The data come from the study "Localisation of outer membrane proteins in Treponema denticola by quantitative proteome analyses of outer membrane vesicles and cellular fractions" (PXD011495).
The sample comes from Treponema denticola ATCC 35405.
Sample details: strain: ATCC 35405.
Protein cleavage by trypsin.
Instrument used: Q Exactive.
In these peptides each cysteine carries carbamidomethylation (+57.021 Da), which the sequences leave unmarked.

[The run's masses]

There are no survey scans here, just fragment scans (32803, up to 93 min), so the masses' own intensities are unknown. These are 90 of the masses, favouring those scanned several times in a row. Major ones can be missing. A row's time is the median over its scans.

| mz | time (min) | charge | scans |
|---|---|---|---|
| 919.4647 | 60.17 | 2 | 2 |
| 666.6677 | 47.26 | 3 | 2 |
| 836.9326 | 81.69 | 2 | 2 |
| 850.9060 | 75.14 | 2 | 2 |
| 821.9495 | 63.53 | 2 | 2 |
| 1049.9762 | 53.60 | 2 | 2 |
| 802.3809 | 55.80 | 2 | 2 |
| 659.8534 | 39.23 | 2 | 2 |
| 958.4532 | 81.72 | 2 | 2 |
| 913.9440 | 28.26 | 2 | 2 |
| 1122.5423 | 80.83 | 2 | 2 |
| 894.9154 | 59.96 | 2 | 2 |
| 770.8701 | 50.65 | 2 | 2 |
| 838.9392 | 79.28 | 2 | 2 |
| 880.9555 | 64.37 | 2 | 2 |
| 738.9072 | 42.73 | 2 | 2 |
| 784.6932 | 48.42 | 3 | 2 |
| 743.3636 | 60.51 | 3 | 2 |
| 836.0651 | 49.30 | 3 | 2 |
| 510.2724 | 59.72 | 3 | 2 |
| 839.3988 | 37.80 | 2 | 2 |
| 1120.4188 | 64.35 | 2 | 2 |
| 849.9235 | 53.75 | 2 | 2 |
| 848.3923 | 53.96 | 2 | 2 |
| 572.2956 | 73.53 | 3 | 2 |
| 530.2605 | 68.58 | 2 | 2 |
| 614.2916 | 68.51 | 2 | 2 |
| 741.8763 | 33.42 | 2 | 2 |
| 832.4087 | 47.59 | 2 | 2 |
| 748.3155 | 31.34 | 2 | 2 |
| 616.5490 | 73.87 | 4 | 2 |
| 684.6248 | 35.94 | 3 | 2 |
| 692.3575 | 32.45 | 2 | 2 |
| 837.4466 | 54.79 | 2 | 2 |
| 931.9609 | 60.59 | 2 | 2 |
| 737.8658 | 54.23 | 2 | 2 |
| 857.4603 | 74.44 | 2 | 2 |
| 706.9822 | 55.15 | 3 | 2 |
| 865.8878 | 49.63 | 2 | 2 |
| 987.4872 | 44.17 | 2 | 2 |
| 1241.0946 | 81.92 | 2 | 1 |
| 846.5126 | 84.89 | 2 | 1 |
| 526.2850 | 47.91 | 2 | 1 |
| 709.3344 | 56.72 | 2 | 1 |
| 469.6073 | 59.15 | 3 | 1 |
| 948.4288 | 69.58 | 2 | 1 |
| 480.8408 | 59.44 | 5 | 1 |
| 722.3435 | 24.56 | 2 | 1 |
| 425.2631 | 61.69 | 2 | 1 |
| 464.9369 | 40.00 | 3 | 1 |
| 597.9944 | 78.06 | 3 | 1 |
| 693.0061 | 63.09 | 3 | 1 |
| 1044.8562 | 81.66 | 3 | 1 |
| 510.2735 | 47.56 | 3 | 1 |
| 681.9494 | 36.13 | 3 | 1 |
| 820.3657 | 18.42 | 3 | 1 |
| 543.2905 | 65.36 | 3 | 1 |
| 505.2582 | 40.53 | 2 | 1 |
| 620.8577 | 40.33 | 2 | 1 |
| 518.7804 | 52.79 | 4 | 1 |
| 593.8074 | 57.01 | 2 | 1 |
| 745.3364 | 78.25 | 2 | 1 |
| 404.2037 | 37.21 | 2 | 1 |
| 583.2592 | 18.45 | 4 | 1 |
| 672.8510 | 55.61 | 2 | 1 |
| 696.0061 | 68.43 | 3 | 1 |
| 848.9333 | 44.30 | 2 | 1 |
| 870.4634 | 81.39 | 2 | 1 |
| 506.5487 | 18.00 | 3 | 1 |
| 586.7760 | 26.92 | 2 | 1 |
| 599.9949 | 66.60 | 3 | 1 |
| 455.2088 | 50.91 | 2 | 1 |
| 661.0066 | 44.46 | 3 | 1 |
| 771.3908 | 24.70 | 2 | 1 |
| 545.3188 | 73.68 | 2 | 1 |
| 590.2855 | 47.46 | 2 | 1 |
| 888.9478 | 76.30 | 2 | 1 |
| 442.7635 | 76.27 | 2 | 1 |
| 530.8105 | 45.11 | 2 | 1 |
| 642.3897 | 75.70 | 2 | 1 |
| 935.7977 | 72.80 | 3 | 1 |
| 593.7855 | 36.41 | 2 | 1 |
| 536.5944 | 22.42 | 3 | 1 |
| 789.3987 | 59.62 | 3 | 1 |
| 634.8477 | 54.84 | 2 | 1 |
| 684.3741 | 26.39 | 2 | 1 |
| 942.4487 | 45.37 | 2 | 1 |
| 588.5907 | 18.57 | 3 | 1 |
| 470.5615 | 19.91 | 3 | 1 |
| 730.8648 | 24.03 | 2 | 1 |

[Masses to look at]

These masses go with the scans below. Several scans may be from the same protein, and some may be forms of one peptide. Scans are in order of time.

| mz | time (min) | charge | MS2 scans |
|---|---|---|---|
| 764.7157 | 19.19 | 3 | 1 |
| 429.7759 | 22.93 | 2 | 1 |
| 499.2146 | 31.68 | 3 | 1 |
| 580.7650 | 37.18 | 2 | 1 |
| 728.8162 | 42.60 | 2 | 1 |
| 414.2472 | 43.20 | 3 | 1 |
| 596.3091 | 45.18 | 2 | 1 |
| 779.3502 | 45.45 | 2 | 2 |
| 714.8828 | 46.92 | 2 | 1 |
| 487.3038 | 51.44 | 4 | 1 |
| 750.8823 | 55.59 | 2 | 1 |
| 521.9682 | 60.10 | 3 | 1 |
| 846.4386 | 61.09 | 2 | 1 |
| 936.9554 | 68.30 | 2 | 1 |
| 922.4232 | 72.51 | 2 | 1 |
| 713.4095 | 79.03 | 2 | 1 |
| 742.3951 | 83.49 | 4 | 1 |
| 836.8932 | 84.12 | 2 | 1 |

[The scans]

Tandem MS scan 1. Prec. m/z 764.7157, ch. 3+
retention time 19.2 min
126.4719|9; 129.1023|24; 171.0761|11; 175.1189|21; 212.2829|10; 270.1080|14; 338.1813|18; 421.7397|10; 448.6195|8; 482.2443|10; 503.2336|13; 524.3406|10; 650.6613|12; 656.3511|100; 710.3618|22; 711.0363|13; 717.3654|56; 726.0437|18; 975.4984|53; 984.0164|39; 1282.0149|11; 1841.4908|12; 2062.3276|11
Fragment ions: nothing assigned
Proposed peptide: unassigned

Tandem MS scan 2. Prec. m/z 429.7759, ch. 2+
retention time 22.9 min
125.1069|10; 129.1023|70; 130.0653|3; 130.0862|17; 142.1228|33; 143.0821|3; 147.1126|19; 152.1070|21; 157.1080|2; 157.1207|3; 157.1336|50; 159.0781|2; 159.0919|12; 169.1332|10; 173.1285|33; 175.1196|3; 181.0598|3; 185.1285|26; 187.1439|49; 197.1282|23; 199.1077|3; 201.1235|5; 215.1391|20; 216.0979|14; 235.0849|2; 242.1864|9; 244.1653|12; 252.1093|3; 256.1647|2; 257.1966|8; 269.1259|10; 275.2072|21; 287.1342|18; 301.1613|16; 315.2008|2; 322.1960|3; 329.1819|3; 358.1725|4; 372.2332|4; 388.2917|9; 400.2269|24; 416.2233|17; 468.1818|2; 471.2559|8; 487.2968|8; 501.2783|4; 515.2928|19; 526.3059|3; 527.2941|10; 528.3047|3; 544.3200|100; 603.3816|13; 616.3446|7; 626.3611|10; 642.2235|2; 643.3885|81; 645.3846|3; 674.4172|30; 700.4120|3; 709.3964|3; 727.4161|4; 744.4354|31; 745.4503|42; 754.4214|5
Fragment ions:
147.1126	y1 +K
275.2072	y2 +K
388.2917	y3 +L
603.3816	y5 +SQ
674.4172	y6 +A
745.4503	y7 +A
185.1285	b2 +LA
256.1647	b3 +A
471.2559	b5 +SQ
129.1023	y1-H2O
130.0862	y1-NH3
257.1966	y2-H2O
157.1336	a2
269.1259	int ASQ-H2O
287.1342	int ASQ
329.1819	int SQL
358.1725	int AASQ
Proposed peptide: LAASQLKK (0.99)
Protein: Fe-hydrogenase large subunit family protein (TDE_1277, Q73N78)

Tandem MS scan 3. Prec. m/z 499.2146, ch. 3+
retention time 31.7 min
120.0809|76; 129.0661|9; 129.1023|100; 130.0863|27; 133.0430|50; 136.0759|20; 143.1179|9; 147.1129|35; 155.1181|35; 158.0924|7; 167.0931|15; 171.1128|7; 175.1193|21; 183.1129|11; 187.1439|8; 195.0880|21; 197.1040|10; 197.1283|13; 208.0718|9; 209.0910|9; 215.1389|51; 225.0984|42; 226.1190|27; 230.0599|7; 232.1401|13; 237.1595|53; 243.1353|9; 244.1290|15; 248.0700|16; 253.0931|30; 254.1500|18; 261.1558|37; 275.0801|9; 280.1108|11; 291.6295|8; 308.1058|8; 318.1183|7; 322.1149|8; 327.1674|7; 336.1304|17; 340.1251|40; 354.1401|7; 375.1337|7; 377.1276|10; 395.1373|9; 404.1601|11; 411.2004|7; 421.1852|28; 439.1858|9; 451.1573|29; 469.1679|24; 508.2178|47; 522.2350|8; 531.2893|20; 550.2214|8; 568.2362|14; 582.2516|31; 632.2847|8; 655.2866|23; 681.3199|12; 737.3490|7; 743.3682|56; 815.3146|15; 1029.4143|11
Fragment ions:
147.1129	y1 +K
261.1558	y2 +N
421.1852	y3 +C
508.2178	y4 +S
655.2866	y5 +F
815.3146	y6 +C
1029.4143	y8 +DV
243.1353	b2 +LE
582.2516	b5 +SHD
291.6295	b5++
681.3199	b6 +V
129.1023	y1-H2O
130.0863	y1-NH3
244.1290	y2-NH3
404.1601	y3-NH3
215.1389	a2
322.1149	int SHD-H2O
336.1304	int ESH-H2O
340.1251	int SHD
354.1401	int ESH
375.1337	int DVC
377.1276	int CFS-H2O
395.1373	int CFS
469.1679	int ESHD
120.0809	Imm-F
133.0430	Imm-C(cam)
Proposed peptide: LESHDVCFSCNK (0.99)
Protein: Uncharacterized protein (TDE_0489, Q73QF4)

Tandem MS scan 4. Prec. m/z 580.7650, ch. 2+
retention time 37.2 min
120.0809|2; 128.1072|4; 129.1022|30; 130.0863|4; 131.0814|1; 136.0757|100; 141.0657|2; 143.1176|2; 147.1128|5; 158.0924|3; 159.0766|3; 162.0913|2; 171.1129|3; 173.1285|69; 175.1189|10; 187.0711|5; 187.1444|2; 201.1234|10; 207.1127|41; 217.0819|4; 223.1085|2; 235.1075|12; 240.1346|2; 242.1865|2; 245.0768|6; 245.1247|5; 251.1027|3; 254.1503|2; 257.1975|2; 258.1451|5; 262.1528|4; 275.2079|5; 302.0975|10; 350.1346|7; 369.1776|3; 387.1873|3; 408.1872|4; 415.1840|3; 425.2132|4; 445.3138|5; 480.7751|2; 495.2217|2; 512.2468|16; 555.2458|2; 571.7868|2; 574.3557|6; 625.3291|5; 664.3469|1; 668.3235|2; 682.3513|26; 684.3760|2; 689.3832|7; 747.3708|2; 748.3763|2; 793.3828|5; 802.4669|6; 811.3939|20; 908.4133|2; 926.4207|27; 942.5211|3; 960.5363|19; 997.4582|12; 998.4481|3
Fragment ions:
175.1189	y1 +R
262.1528	y2 +S
425.2132	y3 +Y
512.2468	y4 +S
625.3291	y5 +L
682.3513	y6 +G
811.3939	y7 +E
926.4207	y8 +D
997.4582	y9 +A
235.1075	b2 +YA
350.1346	b3 +D
158.0924	y1-NH3
245.1247	y2-NH3
408.1872	y3-NH3
495.2217	y4-NH3
664.3469	y6-H2O
793.3828	y7-H2O
908.4133	y8-H2O
207.1127	a2
143.1176	int GL-CO
159.0766	int AD-CO
171.1129	int GL
173.1285	int LS-CO
187.0711	int AD
201.1234	int LS
217.0819	int DE-CO
223.1085	int SY-CO
240.1346	int GLS-H2O
245.0768	int DE
251.1027	int SY
258.1451	int GLS
302.0975	int DEG
387.1873	int EGLS
415.1840	int DEGL
136.0757	Imm-Y
Proposed peptide: YADEGLSYSR (0.99)
Protein: Fe-hydrogenase large subunit family protein (TDE_1277, Q73N78)

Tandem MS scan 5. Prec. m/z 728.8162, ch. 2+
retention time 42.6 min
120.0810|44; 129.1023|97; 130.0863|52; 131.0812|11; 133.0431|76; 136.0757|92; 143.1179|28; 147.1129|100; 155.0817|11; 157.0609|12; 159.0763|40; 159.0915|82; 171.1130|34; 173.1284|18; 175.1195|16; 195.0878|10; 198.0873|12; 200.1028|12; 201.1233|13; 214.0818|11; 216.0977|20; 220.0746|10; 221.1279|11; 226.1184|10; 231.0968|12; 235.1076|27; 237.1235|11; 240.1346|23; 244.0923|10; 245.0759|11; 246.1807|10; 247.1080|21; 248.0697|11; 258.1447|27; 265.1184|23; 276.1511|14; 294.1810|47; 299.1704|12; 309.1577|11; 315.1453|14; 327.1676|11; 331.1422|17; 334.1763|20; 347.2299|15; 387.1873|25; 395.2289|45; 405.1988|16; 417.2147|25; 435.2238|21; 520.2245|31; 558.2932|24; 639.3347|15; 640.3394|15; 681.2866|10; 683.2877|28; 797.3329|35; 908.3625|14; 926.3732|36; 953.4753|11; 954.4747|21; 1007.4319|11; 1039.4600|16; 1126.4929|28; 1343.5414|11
Fragment ions:
147.1129	y1 +K
405.1988	y3 +EE
520.2245	y4 +D
683.2877	y5 +Y
797.3329	y6 +N
926.3732	y7 +E
1039.4600	y8 +L
1126.4929	y9 +S
1343.5414	y11 +GC
171.1130	b2 +LG
331.1422	b3 +C
129.1023	y1-H2O
130.0863	y1-NH3
258.1447	y2-H2O
387.1873	y3-H2O
908.3625	y7-H2O
143.1179	a2
133.0431	Imm-C(cam)
136.0757	Imm-Y
Proposed peptide: LGCSLENYDEEK (0.99)
Protein: Fe-hydrogenase large subunit family protein (TDE_1277, Q73N78)
Likely co-fragmented peptide: TGGSAQWQYETVK [z=2] - b2 159.0763, b3 216.0977, y2 246.1807, y3 347.2299, y5 639.3347, y7 953.4753

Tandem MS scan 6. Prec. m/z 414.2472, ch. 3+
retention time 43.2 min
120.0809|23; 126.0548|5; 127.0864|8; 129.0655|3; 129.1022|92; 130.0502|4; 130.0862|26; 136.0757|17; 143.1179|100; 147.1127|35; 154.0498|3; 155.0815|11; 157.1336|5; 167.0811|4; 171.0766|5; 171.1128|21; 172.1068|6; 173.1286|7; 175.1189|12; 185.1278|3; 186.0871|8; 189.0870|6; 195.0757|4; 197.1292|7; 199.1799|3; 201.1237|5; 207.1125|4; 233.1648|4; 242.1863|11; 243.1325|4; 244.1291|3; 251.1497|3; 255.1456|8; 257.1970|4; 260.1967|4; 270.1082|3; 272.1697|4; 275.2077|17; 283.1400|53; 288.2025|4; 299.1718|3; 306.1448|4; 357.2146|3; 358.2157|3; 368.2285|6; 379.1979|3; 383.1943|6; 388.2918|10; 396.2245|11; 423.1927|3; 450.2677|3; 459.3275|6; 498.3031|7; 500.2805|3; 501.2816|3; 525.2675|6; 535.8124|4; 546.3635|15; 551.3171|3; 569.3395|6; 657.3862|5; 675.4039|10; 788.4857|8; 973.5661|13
Fragment ions:
147.1127	y1 +K
275.2077	y2 +K
388.2918	y3 +L
459.3275	y4 +A
546.3635	y5 +S
675.4039	y6 +E
788.4857	y7 +L
973.5661	y9 +GQ
535.8124	y10++ +P
171.1128	b2 +AV
129.1022	y1-H2O
130.0862	y1-NH3
257.1970	y2-H2O
657.3862	y6-H2O
450.2677	y8-NH3++
143.1179	a2
283.1400	int PGQ
299.1718	int GQL
396.2245	int PGQL
525.2675	int PGQLE
Proposed peptide: AVPGQLESALKK (0.99)
Protein: Fe-hydrogenase large subunit family protein (TDE_1277, Q73N78)

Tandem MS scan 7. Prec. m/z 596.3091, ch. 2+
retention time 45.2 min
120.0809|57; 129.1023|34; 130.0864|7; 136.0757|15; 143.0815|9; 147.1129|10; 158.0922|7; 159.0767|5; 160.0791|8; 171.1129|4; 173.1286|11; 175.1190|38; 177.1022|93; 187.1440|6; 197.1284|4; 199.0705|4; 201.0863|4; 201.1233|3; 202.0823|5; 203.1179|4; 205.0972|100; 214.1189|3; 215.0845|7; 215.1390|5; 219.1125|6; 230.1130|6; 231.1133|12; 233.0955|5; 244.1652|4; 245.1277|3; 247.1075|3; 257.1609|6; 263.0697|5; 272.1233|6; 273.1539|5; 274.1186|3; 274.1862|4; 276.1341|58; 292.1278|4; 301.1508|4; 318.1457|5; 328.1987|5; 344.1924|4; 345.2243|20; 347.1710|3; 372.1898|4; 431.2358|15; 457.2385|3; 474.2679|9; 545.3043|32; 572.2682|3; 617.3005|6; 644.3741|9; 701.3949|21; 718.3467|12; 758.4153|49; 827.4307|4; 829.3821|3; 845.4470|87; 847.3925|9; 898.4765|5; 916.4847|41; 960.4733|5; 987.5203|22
Fragment ions:
175.1190	y1 +R
274.1862	y2 +V
345.2243	y3 +A
474.2679	y4 +E
545.3043	y5 +A
644.3741	y6 +V
701.3949	y7 +G
758.4153	y8 +G
845.4470	y9 +S
916.4847	y10 +A
987.5203	y11 +A
205.0972	b2 +GF
276.1341	b3 +A
347.1710	b4 +A
718.3467	b9
847.3925	b10 +E
158.0922	y1-NH3
257.1609	y2-NH3
328.1987	y3-NH3
457.2385	y4-NH3
827.4307	y9-H2O
898.4765	y10-H2O
829.3821	b10-H2O
177.1022	a2
143.0815	int AA
159.0767	int AS
171.1129	int VA
201.0863	int AE
202.0823	int SGG
214.1189	int GGV
219.1125	int FA
230.1130	int AAS
272.1233	int AEA
301.1508	int SGGV
120.0809	Imm-F
Proposed peptide: GFAASGGVAEAVR (0.99)
Protein: Fe-hydrogenase large subunit family protein (TDE_1277, Q73N78)

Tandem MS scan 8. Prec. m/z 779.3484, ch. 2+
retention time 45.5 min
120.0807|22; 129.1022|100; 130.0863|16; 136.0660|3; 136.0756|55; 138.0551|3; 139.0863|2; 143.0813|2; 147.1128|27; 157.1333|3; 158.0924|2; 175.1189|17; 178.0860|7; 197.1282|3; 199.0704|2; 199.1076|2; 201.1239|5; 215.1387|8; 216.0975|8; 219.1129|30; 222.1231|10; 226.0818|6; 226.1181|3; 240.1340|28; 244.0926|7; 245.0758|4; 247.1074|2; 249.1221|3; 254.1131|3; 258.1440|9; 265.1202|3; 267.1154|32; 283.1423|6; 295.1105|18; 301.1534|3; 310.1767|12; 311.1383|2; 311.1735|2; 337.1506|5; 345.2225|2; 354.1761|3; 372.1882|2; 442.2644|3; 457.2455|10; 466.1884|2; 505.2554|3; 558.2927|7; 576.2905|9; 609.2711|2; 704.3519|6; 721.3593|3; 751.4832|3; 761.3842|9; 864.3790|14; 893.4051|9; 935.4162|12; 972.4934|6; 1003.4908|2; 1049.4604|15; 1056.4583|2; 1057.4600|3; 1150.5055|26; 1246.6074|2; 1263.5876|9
Fragment ions:
175.1189	y1 +R
345.2225	y3 +VA
505.2554	y4 +C
576.2905	y5 +A
704.3519	y6 +Q
864.3790	y7 +C
935.4162	y8 +A
1049.4604	y9 +N
1150.5055	y10 +T
1263.5876	y11 +I
295.1105	b2 +YM
158.0924	y1-NH3
267.1154	a2
136.0756	Imm-Y
Proposed peptide: YMITNACQACVAR (0.99)
Protein: Fe-hydrogenase large subunit family protein (TDE_1277, Q73N78)

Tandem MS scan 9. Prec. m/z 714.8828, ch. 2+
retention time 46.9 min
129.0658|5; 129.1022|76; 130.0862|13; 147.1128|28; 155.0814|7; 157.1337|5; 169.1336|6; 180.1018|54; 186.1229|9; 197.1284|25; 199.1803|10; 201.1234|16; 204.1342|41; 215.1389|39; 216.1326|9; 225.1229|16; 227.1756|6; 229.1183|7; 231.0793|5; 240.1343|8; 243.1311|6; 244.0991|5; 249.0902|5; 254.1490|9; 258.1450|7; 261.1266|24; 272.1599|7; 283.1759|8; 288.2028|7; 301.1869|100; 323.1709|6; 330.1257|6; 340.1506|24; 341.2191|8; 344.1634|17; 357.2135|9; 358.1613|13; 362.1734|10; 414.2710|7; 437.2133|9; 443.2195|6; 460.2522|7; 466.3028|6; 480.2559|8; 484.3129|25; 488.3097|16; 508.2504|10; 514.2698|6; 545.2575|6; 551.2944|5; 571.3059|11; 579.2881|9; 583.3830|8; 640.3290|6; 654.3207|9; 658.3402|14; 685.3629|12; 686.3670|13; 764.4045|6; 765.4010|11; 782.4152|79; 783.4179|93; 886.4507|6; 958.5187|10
Fragment ions:
147.1128	y1 +K
204.1342	y2 +G
301.1869	y3 +P
414.2710	y4 +L
958.5187	y9
243.1311	b2 +EI
358.1613	b3 +D
686.3670	b6 +ISK
508.2504	b9++ +EEA
129.1022	y1-H2O
130.0862	y1-NH3
186.1229	y2-H2O
283.1759	y3-H2O
225.1229	b2-H2O
340.1506	b3-H2O
215.1389	a2
Proposed peptide: EIDISKEEALPGK (0.99)
Protein: Fe-hydrogenase large subunit family protein (TDE_1277, Q73N78)

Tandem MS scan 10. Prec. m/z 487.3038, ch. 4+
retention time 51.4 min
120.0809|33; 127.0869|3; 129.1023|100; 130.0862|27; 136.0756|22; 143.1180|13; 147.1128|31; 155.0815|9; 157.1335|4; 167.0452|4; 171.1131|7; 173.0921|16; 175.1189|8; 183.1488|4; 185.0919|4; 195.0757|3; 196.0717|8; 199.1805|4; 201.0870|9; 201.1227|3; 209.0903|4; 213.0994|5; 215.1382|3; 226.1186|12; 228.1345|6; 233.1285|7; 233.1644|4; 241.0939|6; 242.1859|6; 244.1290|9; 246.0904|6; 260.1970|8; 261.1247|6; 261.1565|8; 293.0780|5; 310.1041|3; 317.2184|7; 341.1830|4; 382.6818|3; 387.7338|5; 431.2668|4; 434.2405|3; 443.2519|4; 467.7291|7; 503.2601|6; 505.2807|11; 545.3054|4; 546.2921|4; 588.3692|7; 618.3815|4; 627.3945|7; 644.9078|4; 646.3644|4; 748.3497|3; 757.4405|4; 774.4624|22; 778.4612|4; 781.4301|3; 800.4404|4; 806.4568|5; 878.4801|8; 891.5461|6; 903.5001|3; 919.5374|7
Fragment ions:
147.1128	y1 +K
261.1565	y2 +N
431.2668	y4 +GL
545.3054	y5 +N
242.1859	b2 +LK
588.3692	b10++
644.9078	b11++ +L
129.1023	y1-H2O
130.0862	y1-NH3
244.1290	y2-NH3
778.4612	b14-NH3++
891.5461	b16-H2O++
Proposed peptide: LKKPENLRPVLINGLNK (0.90)
Protein: Fe-hydrogenase large subunit family protein (TDE_1277, Q73N78)

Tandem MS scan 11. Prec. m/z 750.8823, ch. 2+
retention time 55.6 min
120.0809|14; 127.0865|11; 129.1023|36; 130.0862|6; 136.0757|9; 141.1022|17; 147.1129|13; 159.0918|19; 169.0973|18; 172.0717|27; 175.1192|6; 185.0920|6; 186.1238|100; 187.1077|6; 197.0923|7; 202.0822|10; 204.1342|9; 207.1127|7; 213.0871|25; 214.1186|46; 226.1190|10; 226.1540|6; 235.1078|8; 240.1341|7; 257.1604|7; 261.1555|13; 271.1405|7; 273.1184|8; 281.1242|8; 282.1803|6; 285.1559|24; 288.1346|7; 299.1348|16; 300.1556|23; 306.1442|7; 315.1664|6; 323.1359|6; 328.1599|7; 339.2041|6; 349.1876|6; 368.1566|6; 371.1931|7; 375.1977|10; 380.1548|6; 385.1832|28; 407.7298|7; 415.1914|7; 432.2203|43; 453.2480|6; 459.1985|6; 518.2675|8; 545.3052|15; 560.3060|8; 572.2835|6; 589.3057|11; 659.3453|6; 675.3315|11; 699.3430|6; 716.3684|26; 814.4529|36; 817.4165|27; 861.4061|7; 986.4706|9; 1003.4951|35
Fragment ions:
147.1129	y1 +K
261.1555	y2 +N
375.1977	y3 +N
432.2203	y4 +G
545.3052	y5 +I
659.3453	y6 +N
716.3684	y7 +G
817.4165	y8 +T
1003.4951	y9 +W
214.1186	b2 +NV
328.1599	b3 +N
385.1832	b4 +G
129.1023	y1-H2O
130.0862	y1-NH3
415.1914	y4-NH3
699.3430	y7-NH3
986.4706	y9-NH3
197.0923	b2-NH3
368.1566	b4-NH3
186.1238	a2
172.0717	int NG
271.1405	int VNG
273.1184	int TGN
285.1559	int NGI
288.1346	int WT
459.1985	int WTGN
159.0918	Imm-W
Proposed peptide: NVNGIWTGNIGNNK (0.99)
Protein: Uncharacterized protein (TDE_0489, Q73QF4)

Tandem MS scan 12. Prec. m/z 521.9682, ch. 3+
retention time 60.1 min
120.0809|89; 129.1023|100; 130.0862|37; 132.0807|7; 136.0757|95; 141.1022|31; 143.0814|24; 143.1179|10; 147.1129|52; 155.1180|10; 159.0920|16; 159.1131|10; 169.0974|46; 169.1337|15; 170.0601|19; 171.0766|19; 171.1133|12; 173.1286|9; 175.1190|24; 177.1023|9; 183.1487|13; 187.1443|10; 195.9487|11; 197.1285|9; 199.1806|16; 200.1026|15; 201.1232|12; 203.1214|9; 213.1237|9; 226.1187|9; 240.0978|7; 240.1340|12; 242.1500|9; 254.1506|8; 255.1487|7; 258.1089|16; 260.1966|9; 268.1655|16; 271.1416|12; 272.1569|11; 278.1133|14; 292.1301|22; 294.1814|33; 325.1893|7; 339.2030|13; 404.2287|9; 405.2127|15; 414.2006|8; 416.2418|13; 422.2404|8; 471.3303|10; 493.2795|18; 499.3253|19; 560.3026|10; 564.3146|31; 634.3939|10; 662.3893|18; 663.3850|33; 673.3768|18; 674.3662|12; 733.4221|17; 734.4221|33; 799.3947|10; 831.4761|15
Fragment ions:
147.1129	y1 +K
294.1814	y2 +F
422.2404	y3 +Q
493.2795	y4 +A
564.3146	y5 +A
663.3850	y6 +V
734.4221	y7 +A
831.4761	y8 +P
416.2418	y8++
499.3253	b5
662.3893	b6 +Y
733.4221	b7 +A
129.1023	y1-H2O
130.0862	y1-NH3
404.2287	y3-H2O
405.2127	y3-NH3
471.3303	a5
634.3939	a6
141.1022	int AP-CO
143.0814	int AA
143.1179	int AV-CO
169.0974	int AP
171.1133	int AV
200.1026	int AQ
240.1340	int APA
242.1500	int AVA
268.1655	int PAV
271.1416	int AAQ
339.2030	int APAV
120.0809	Imm-F
136.0757	Imm-Y
Proposed peptide: KVSALYAPAVAAQFK (0.99)
Protein: Fe-hydrogenase large subunit family protein (TDE_1277, Q73N78)

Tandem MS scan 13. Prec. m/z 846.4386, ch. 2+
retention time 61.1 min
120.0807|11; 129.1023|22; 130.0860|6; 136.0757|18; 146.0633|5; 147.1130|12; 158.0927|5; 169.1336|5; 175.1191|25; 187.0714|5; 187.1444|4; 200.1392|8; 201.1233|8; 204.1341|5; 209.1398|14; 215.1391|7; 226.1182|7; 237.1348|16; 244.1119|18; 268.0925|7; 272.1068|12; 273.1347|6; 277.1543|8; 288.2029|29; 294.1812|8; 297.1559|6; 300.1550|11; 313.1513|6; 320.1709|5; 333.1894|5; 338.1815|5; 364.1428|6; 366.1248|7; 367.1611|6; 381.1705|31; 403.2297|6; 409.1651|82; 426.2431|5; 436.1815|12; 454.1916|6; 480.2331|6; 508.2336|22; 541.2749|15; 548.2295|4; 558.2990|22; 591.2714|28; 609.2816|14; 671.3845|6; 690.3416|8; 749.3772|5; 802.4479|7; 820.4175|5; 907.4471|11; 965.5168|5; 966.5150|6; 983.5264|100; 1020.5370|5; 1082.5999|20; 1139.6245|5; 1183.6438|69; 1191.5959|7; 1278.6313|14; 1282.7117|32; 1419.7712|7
Fragment ions: nothing assigned
Proposed peptide: unassigned

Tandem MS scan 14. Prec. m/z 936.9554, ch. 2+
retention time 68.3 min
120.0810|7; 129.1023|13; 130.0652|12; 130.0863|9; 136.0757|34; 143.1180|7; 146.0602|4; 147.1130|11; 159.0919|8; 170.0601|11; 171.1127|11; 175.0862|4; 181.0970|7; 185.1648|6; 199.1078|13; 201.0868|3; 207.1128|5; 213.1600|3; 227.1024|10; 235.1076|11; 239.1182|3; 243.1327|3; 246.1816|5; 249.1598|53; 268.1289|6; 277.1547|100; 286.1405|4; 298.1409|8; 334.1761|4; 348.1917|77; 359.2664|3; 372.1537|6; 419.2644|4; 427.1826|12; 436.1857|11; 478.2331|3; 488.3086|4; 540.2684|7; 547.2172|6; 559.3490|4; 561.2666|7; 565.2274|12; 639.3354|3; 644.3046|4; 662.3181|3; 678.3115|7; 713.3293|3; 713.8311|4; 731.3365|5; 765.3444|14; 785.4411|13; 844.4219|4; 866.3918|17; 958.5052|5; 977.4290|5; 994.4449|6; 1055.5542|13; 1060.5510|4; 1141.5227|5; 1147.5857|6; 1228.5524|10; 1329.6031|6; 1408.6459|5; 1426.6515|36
Fragment ions:
147.1130	y1 +K
436.1857	y3 +CE
565.2274	y4 +E
678.3115	y5 +I
765.3444	y6 +S
866.3918	y7 +T
994.4449	y8 +Q
1141.5227	y9 +F
1228.5524	y10 +S
1329.6031	y11 +T
1426.6515	y12 +P
713.8311	y12++
277.1547	b2 +IY
348.1917	b3 +A
129.1023	y1-H2O
130.0863	y1-NH3
547.2172	y4-H2O
977.4290	y8-NH3
1408.6459	y12-H2O
249.1598	a2
143.1180	int AV-CO
171.1127	int AV
181.0970	int PT-H2O
199.1078	int PT
207.1128	int YA-CO
235.1076	int YA
243.1327	int IE
268.1289	int PTS-H2O
286.1405	int PTS
334.1761	int YAV
561.2666	int PTSFQ
662.3181	int PTSFQT
120.0810	Imm-F
136.0757	Imm-Y
Proposed peptide: IYAVPTSFQTSIECEK (0.99)
Protein: Ribose-5-phosphate isomerase A (rpiA, Q73M68)

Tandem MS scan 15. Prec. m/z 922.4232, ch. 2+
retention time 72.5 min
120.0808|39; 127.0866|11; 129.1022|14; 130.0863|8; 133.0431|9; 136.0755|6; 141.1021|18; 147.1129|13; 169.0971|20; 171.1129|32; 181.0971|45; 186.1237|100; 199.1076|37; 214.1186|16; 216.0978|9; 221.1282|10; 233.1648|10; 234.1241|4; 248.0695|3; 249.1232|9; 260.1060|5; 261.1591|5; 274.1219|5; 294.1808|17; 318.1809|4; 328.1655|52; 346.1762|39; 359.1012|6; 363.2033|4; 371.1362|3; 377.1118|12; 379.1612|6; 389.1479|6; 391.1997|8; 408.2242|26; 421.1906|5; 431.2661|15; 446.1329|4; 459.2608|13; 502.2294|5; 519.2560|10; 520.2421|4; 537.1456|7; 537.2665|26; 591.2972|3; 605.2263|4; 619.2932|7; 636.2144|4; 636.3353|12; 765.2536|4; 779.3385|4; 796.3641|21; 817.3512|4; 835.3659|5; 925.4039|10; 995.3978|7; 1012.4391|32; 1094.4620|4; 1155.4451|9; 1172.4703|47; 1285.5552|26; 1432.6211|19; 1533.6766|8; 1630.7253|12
Fragment ions:
147.1129	y1 +K
294.1808	y2 +F
408.2242	y3 +N
537.2665	y4 +E
636.3353	y5 +V
796.3641	y6 +C
925.4039	y7 +E
1012.4391	y8 +S
1172.4703	y9 +C
1285.5552	y10 +L
1432.6211	y11 +F
1533.6766	y12 +T
1630.7253	y13 +P
214.1186	b2 +NV
129.1022	y1-H2O
130.0863	y1-NH3
391.1997	y3-NH3
519.2560	y4-H2O
520.2421	y4-NH3
779.3385	y6-NH3
1155.4451	y9-NH3
186.1237	a2
171.1129	int PT-CO
181.0971	int PT-H2O
199.1076	int PT
221.1282	int TF-CO
233.1648	int FL-CO
248.0695	int CS
249.1232	int TF
260.1060	int CV
261.1591	int FL
274.1219	int LC
328.1655	int PTF-H2O
346.1762	int PTF
359.1012	int CSE-H2O
371.1362	int ECV-H2O
377.1118	int CSE
389.1479	int ECV
421.1906	int FLC
459.2608	int PTFL
537.1456	int CSEC
619.2932	int PTFLC
120.0808	Imm-F
133.0431	Imm-C(cam)
Proposed peptide: NVPTFLCSECVENFK (0.99)
Protein: Uncharacterized protein (TDE_0489, Q73QF4)

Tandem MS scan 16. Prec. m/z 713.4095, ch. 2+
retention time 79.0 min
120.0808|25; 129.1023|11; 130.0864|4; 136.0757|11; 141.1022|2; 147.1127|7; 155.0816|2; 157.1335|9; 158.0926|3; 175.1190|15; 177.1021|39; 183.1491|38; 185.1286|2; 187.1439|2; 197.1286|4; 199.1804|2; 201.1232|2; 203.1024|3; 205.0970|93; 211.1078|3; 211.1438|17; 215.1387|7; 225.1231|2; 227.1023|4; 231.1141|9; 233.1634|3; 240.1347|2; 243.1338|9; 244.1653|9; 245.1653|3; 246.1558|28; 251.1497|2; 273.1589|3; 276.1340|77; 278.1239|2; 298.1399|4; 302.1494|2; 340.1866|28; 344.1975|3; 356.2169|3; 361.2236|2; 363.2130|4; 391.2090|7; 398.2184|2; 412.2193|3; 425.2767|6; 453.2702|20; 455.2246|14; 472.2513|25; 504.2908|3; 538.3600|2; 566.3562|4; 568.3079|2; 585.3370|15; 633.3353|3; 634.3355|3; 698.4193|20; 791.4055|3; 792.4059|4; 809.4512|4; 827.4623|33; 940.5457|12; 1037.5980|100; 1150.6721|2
Fragment ions:
175.1190	y1 +R
246.1558	y2 +A
472.2513	y4 +PE
585.3370	y5 +I
698.4193	y6 +I
827.4623	y7 +E
940.5457	y8 +I
1037.5980	y9 +P
1150.6721	y10 +L
205.0970	b2 +GF
276.1340	b3 +A
158.0926	y1-NH3
455.2246	y4-NH3
568.3079	y5-NH3
809.4512	y7-H2O
177.1021	a2
157.1335	int AL-CO
183.1491	int LP-CO
185.1286	int AL
211.1438	int LP
215.1387	int IE-CO
225.1231	int IE-H2O
227.1023	int PE
243.1338	int IE
298.1399	int PEA
340.1866	int PIE
356.2169	int IEI
453.2702	int LPIE
566.3562	int PIEII
120.0808	Imm-F
Proposed peptide: GFALPIEIIPEAR (0.99)
Protein: Ribose-5-phosphate isomerase A (rpiA, Q73M68)

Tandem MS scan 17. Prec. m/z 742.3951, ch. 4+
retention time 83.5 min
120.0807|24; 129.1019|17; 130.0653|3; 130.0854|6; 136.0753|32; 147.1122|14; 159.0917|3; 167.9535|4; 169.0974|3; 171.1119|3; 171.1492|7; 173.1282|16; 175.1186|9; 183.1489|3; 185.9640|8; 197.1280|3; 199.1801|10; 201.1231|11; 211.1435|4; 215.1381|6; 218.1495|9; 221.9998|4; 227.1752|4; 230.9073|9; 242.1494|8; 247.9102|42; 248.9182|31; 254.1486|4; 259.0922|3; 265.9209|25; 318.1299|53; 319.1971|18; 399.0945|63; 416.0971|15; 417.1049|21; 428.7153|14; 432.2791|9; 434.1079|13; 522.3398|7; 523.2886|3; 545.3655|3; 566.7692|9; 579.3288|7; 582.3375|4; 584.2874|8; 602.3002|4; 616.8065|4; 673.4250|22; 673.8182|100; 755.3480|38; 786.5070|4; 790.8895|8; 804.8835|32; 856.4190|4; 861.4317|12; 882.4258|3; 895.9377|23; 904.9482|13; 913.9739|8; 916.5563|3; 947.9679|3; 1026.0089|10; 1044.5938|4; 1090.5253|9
Fragment ions:
147.1122	y1 +K
218.1495	y2 +A
319.1971	y3 +T
432.2791	y4 +L
545.3655	y5 +L
673.4250	y7 +GA
786.5070	y8 +L
1044.5938	y10 +EE
856.4190	b7
428.7153	b7++
566.7692	b9++ +EF
673.8182	b11++ +VD
755.3480	b12++ +Y
804.8835	b13++ +V
861.4317	b14++ +L
904.9482	b15++ +S
1026.0089	b17++ +IE
1090.5253	b18++ +E
129.1019	y1-H2O
130.0854	y1-NH3
201.1231	y2-NH3
895.9377	b15-H2O++
171.1119	int GL
197.1280	int LT-H2O
199.1801	int LL-CO
215.1381	int LT
227.1752	int LL
242.1494	int LGA
259.0922	int EE
120.0807	Imm-F
136.0753	Imm-Y
Proposed peptide: RREGLEDEFVDYVLSIEELGALLTAK as its M+1 isotope (0.99)
Protein: Fe-hydrogenase large subunit family protein (TDE_1277, Q73N78)

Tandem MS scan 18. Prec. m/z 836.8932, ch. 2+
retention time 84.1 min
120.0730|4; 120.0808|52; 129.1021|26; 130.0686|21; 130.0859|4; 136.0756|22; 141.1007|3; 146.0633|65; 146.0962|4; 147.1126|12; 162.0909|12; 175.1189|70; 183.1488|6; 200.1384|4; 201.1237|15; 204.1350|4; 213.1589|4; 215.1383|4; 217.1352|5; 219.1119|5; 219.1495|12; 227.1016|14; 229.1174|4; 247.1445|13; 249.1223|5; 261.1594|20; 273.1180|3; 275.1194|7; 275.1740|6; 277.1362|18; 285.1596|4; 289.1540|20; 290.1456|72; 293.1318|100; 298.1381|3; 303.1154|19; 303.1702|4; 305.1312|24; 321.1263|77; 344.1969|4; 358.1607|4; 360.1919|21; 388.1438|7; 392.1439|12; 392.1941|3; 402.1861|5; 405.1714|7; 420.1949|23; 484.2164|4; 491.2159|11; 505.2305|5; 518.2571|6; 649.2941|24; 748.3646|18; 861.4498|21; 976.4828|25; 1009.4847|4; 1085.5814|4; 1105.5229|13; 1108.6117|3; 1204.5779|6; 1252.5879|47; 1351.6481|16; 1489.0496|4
Fragment ions: nothing assigned
Proposed peptide: no peptide assigned

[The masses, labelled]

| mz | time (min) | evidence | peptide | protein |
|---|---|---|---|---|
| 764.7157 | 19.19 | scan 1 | unlabelled | - |
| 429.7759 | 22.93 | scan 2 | LAASQLKK | Fe-hydrogenase large subunit family protein (Q73N78) |
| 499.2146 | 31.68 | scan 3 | LESHDVCFSCNK | Uncharacterized protein (Q73QF4) |
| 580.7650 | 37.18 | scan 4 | YADEGLSYSR | Fe-hydrogenase large subunit family protein (Q73N78) |
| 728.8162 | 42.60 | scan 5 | LGCSLENYDEEK | Fe-hydrogenase large subunit family protein (Q73N78) |
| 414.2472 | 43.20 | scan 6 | AVPGQLESALKK | Fe-hydrogenase large subunit family protein (Q73N78) |
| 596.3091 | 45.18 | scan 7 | GFAASGGVAEAVR | Fe-hydrogenase large subunit family protein (Q73N78) |
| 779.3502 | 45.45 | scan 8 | YMITNACQACVAR | Fe-hydrogenase large subunit family protein (Q73N78) |
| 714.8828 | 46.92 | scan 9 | EIDISKEEALPGK | Fe-hydrogenase large subunit family protein (Q73N78) |
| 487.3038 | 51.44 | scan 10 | LKKPENLRPVLINGLNK | Fe-hydrogenase large subunit family protein (Q73N78) |
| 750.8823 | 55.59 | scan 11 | NVNGIWTGNIGNNK | Uncharacterized protein (Q73QF4) |
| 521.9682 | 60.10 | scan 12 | KVSALYAPAVAAQFK | Fe-hydrogenase large subunit family protein (Q73N78) |
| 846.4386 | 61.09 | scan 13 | unlabelled | - |
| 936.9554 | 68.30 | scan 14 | IYAVPTSFQTSIECEK | rpiA |
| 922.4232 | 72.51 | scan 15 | NVPTFLCSECVENFK | Uncharacterized protein (Q73QF4) |
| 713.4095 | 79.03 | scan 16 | GFALPIEIIPEAR | rpiA |
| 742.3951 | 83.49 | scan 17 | RREGLEDEFVDYVLSIEELGALLTAK as its M+1 isotope | Fe-hydrogenase large subunit family protein (Q73N78) |
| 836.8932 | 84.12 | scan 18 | unlabelled | - |

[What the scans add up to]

- Scans 2, 4, 5, 6, 7, 8, 9, 10, 12 and 17: 10 peptides of Fe-hydrogenase large subunit family protein (TDE_1277, Q73N78). These scans cover residues 66-77, 112-124, 228-254, 345-383, 392-404, 407-423 and 471-488 of its 493 residues.
- Scans 3, 11 and 15: 3 peptides of Uncharacterized protein (TDE_0489, Q73QF4). These scans cover residues 16-29, 107-118 and 129-143 of its 299 residues.
- Scans 14 and 16: 2 peptides of Ribose-5-phosphate isomerase A (rpiA, Q73M68). These scans cover residues 57-72 and 142-154 of its 239 residues.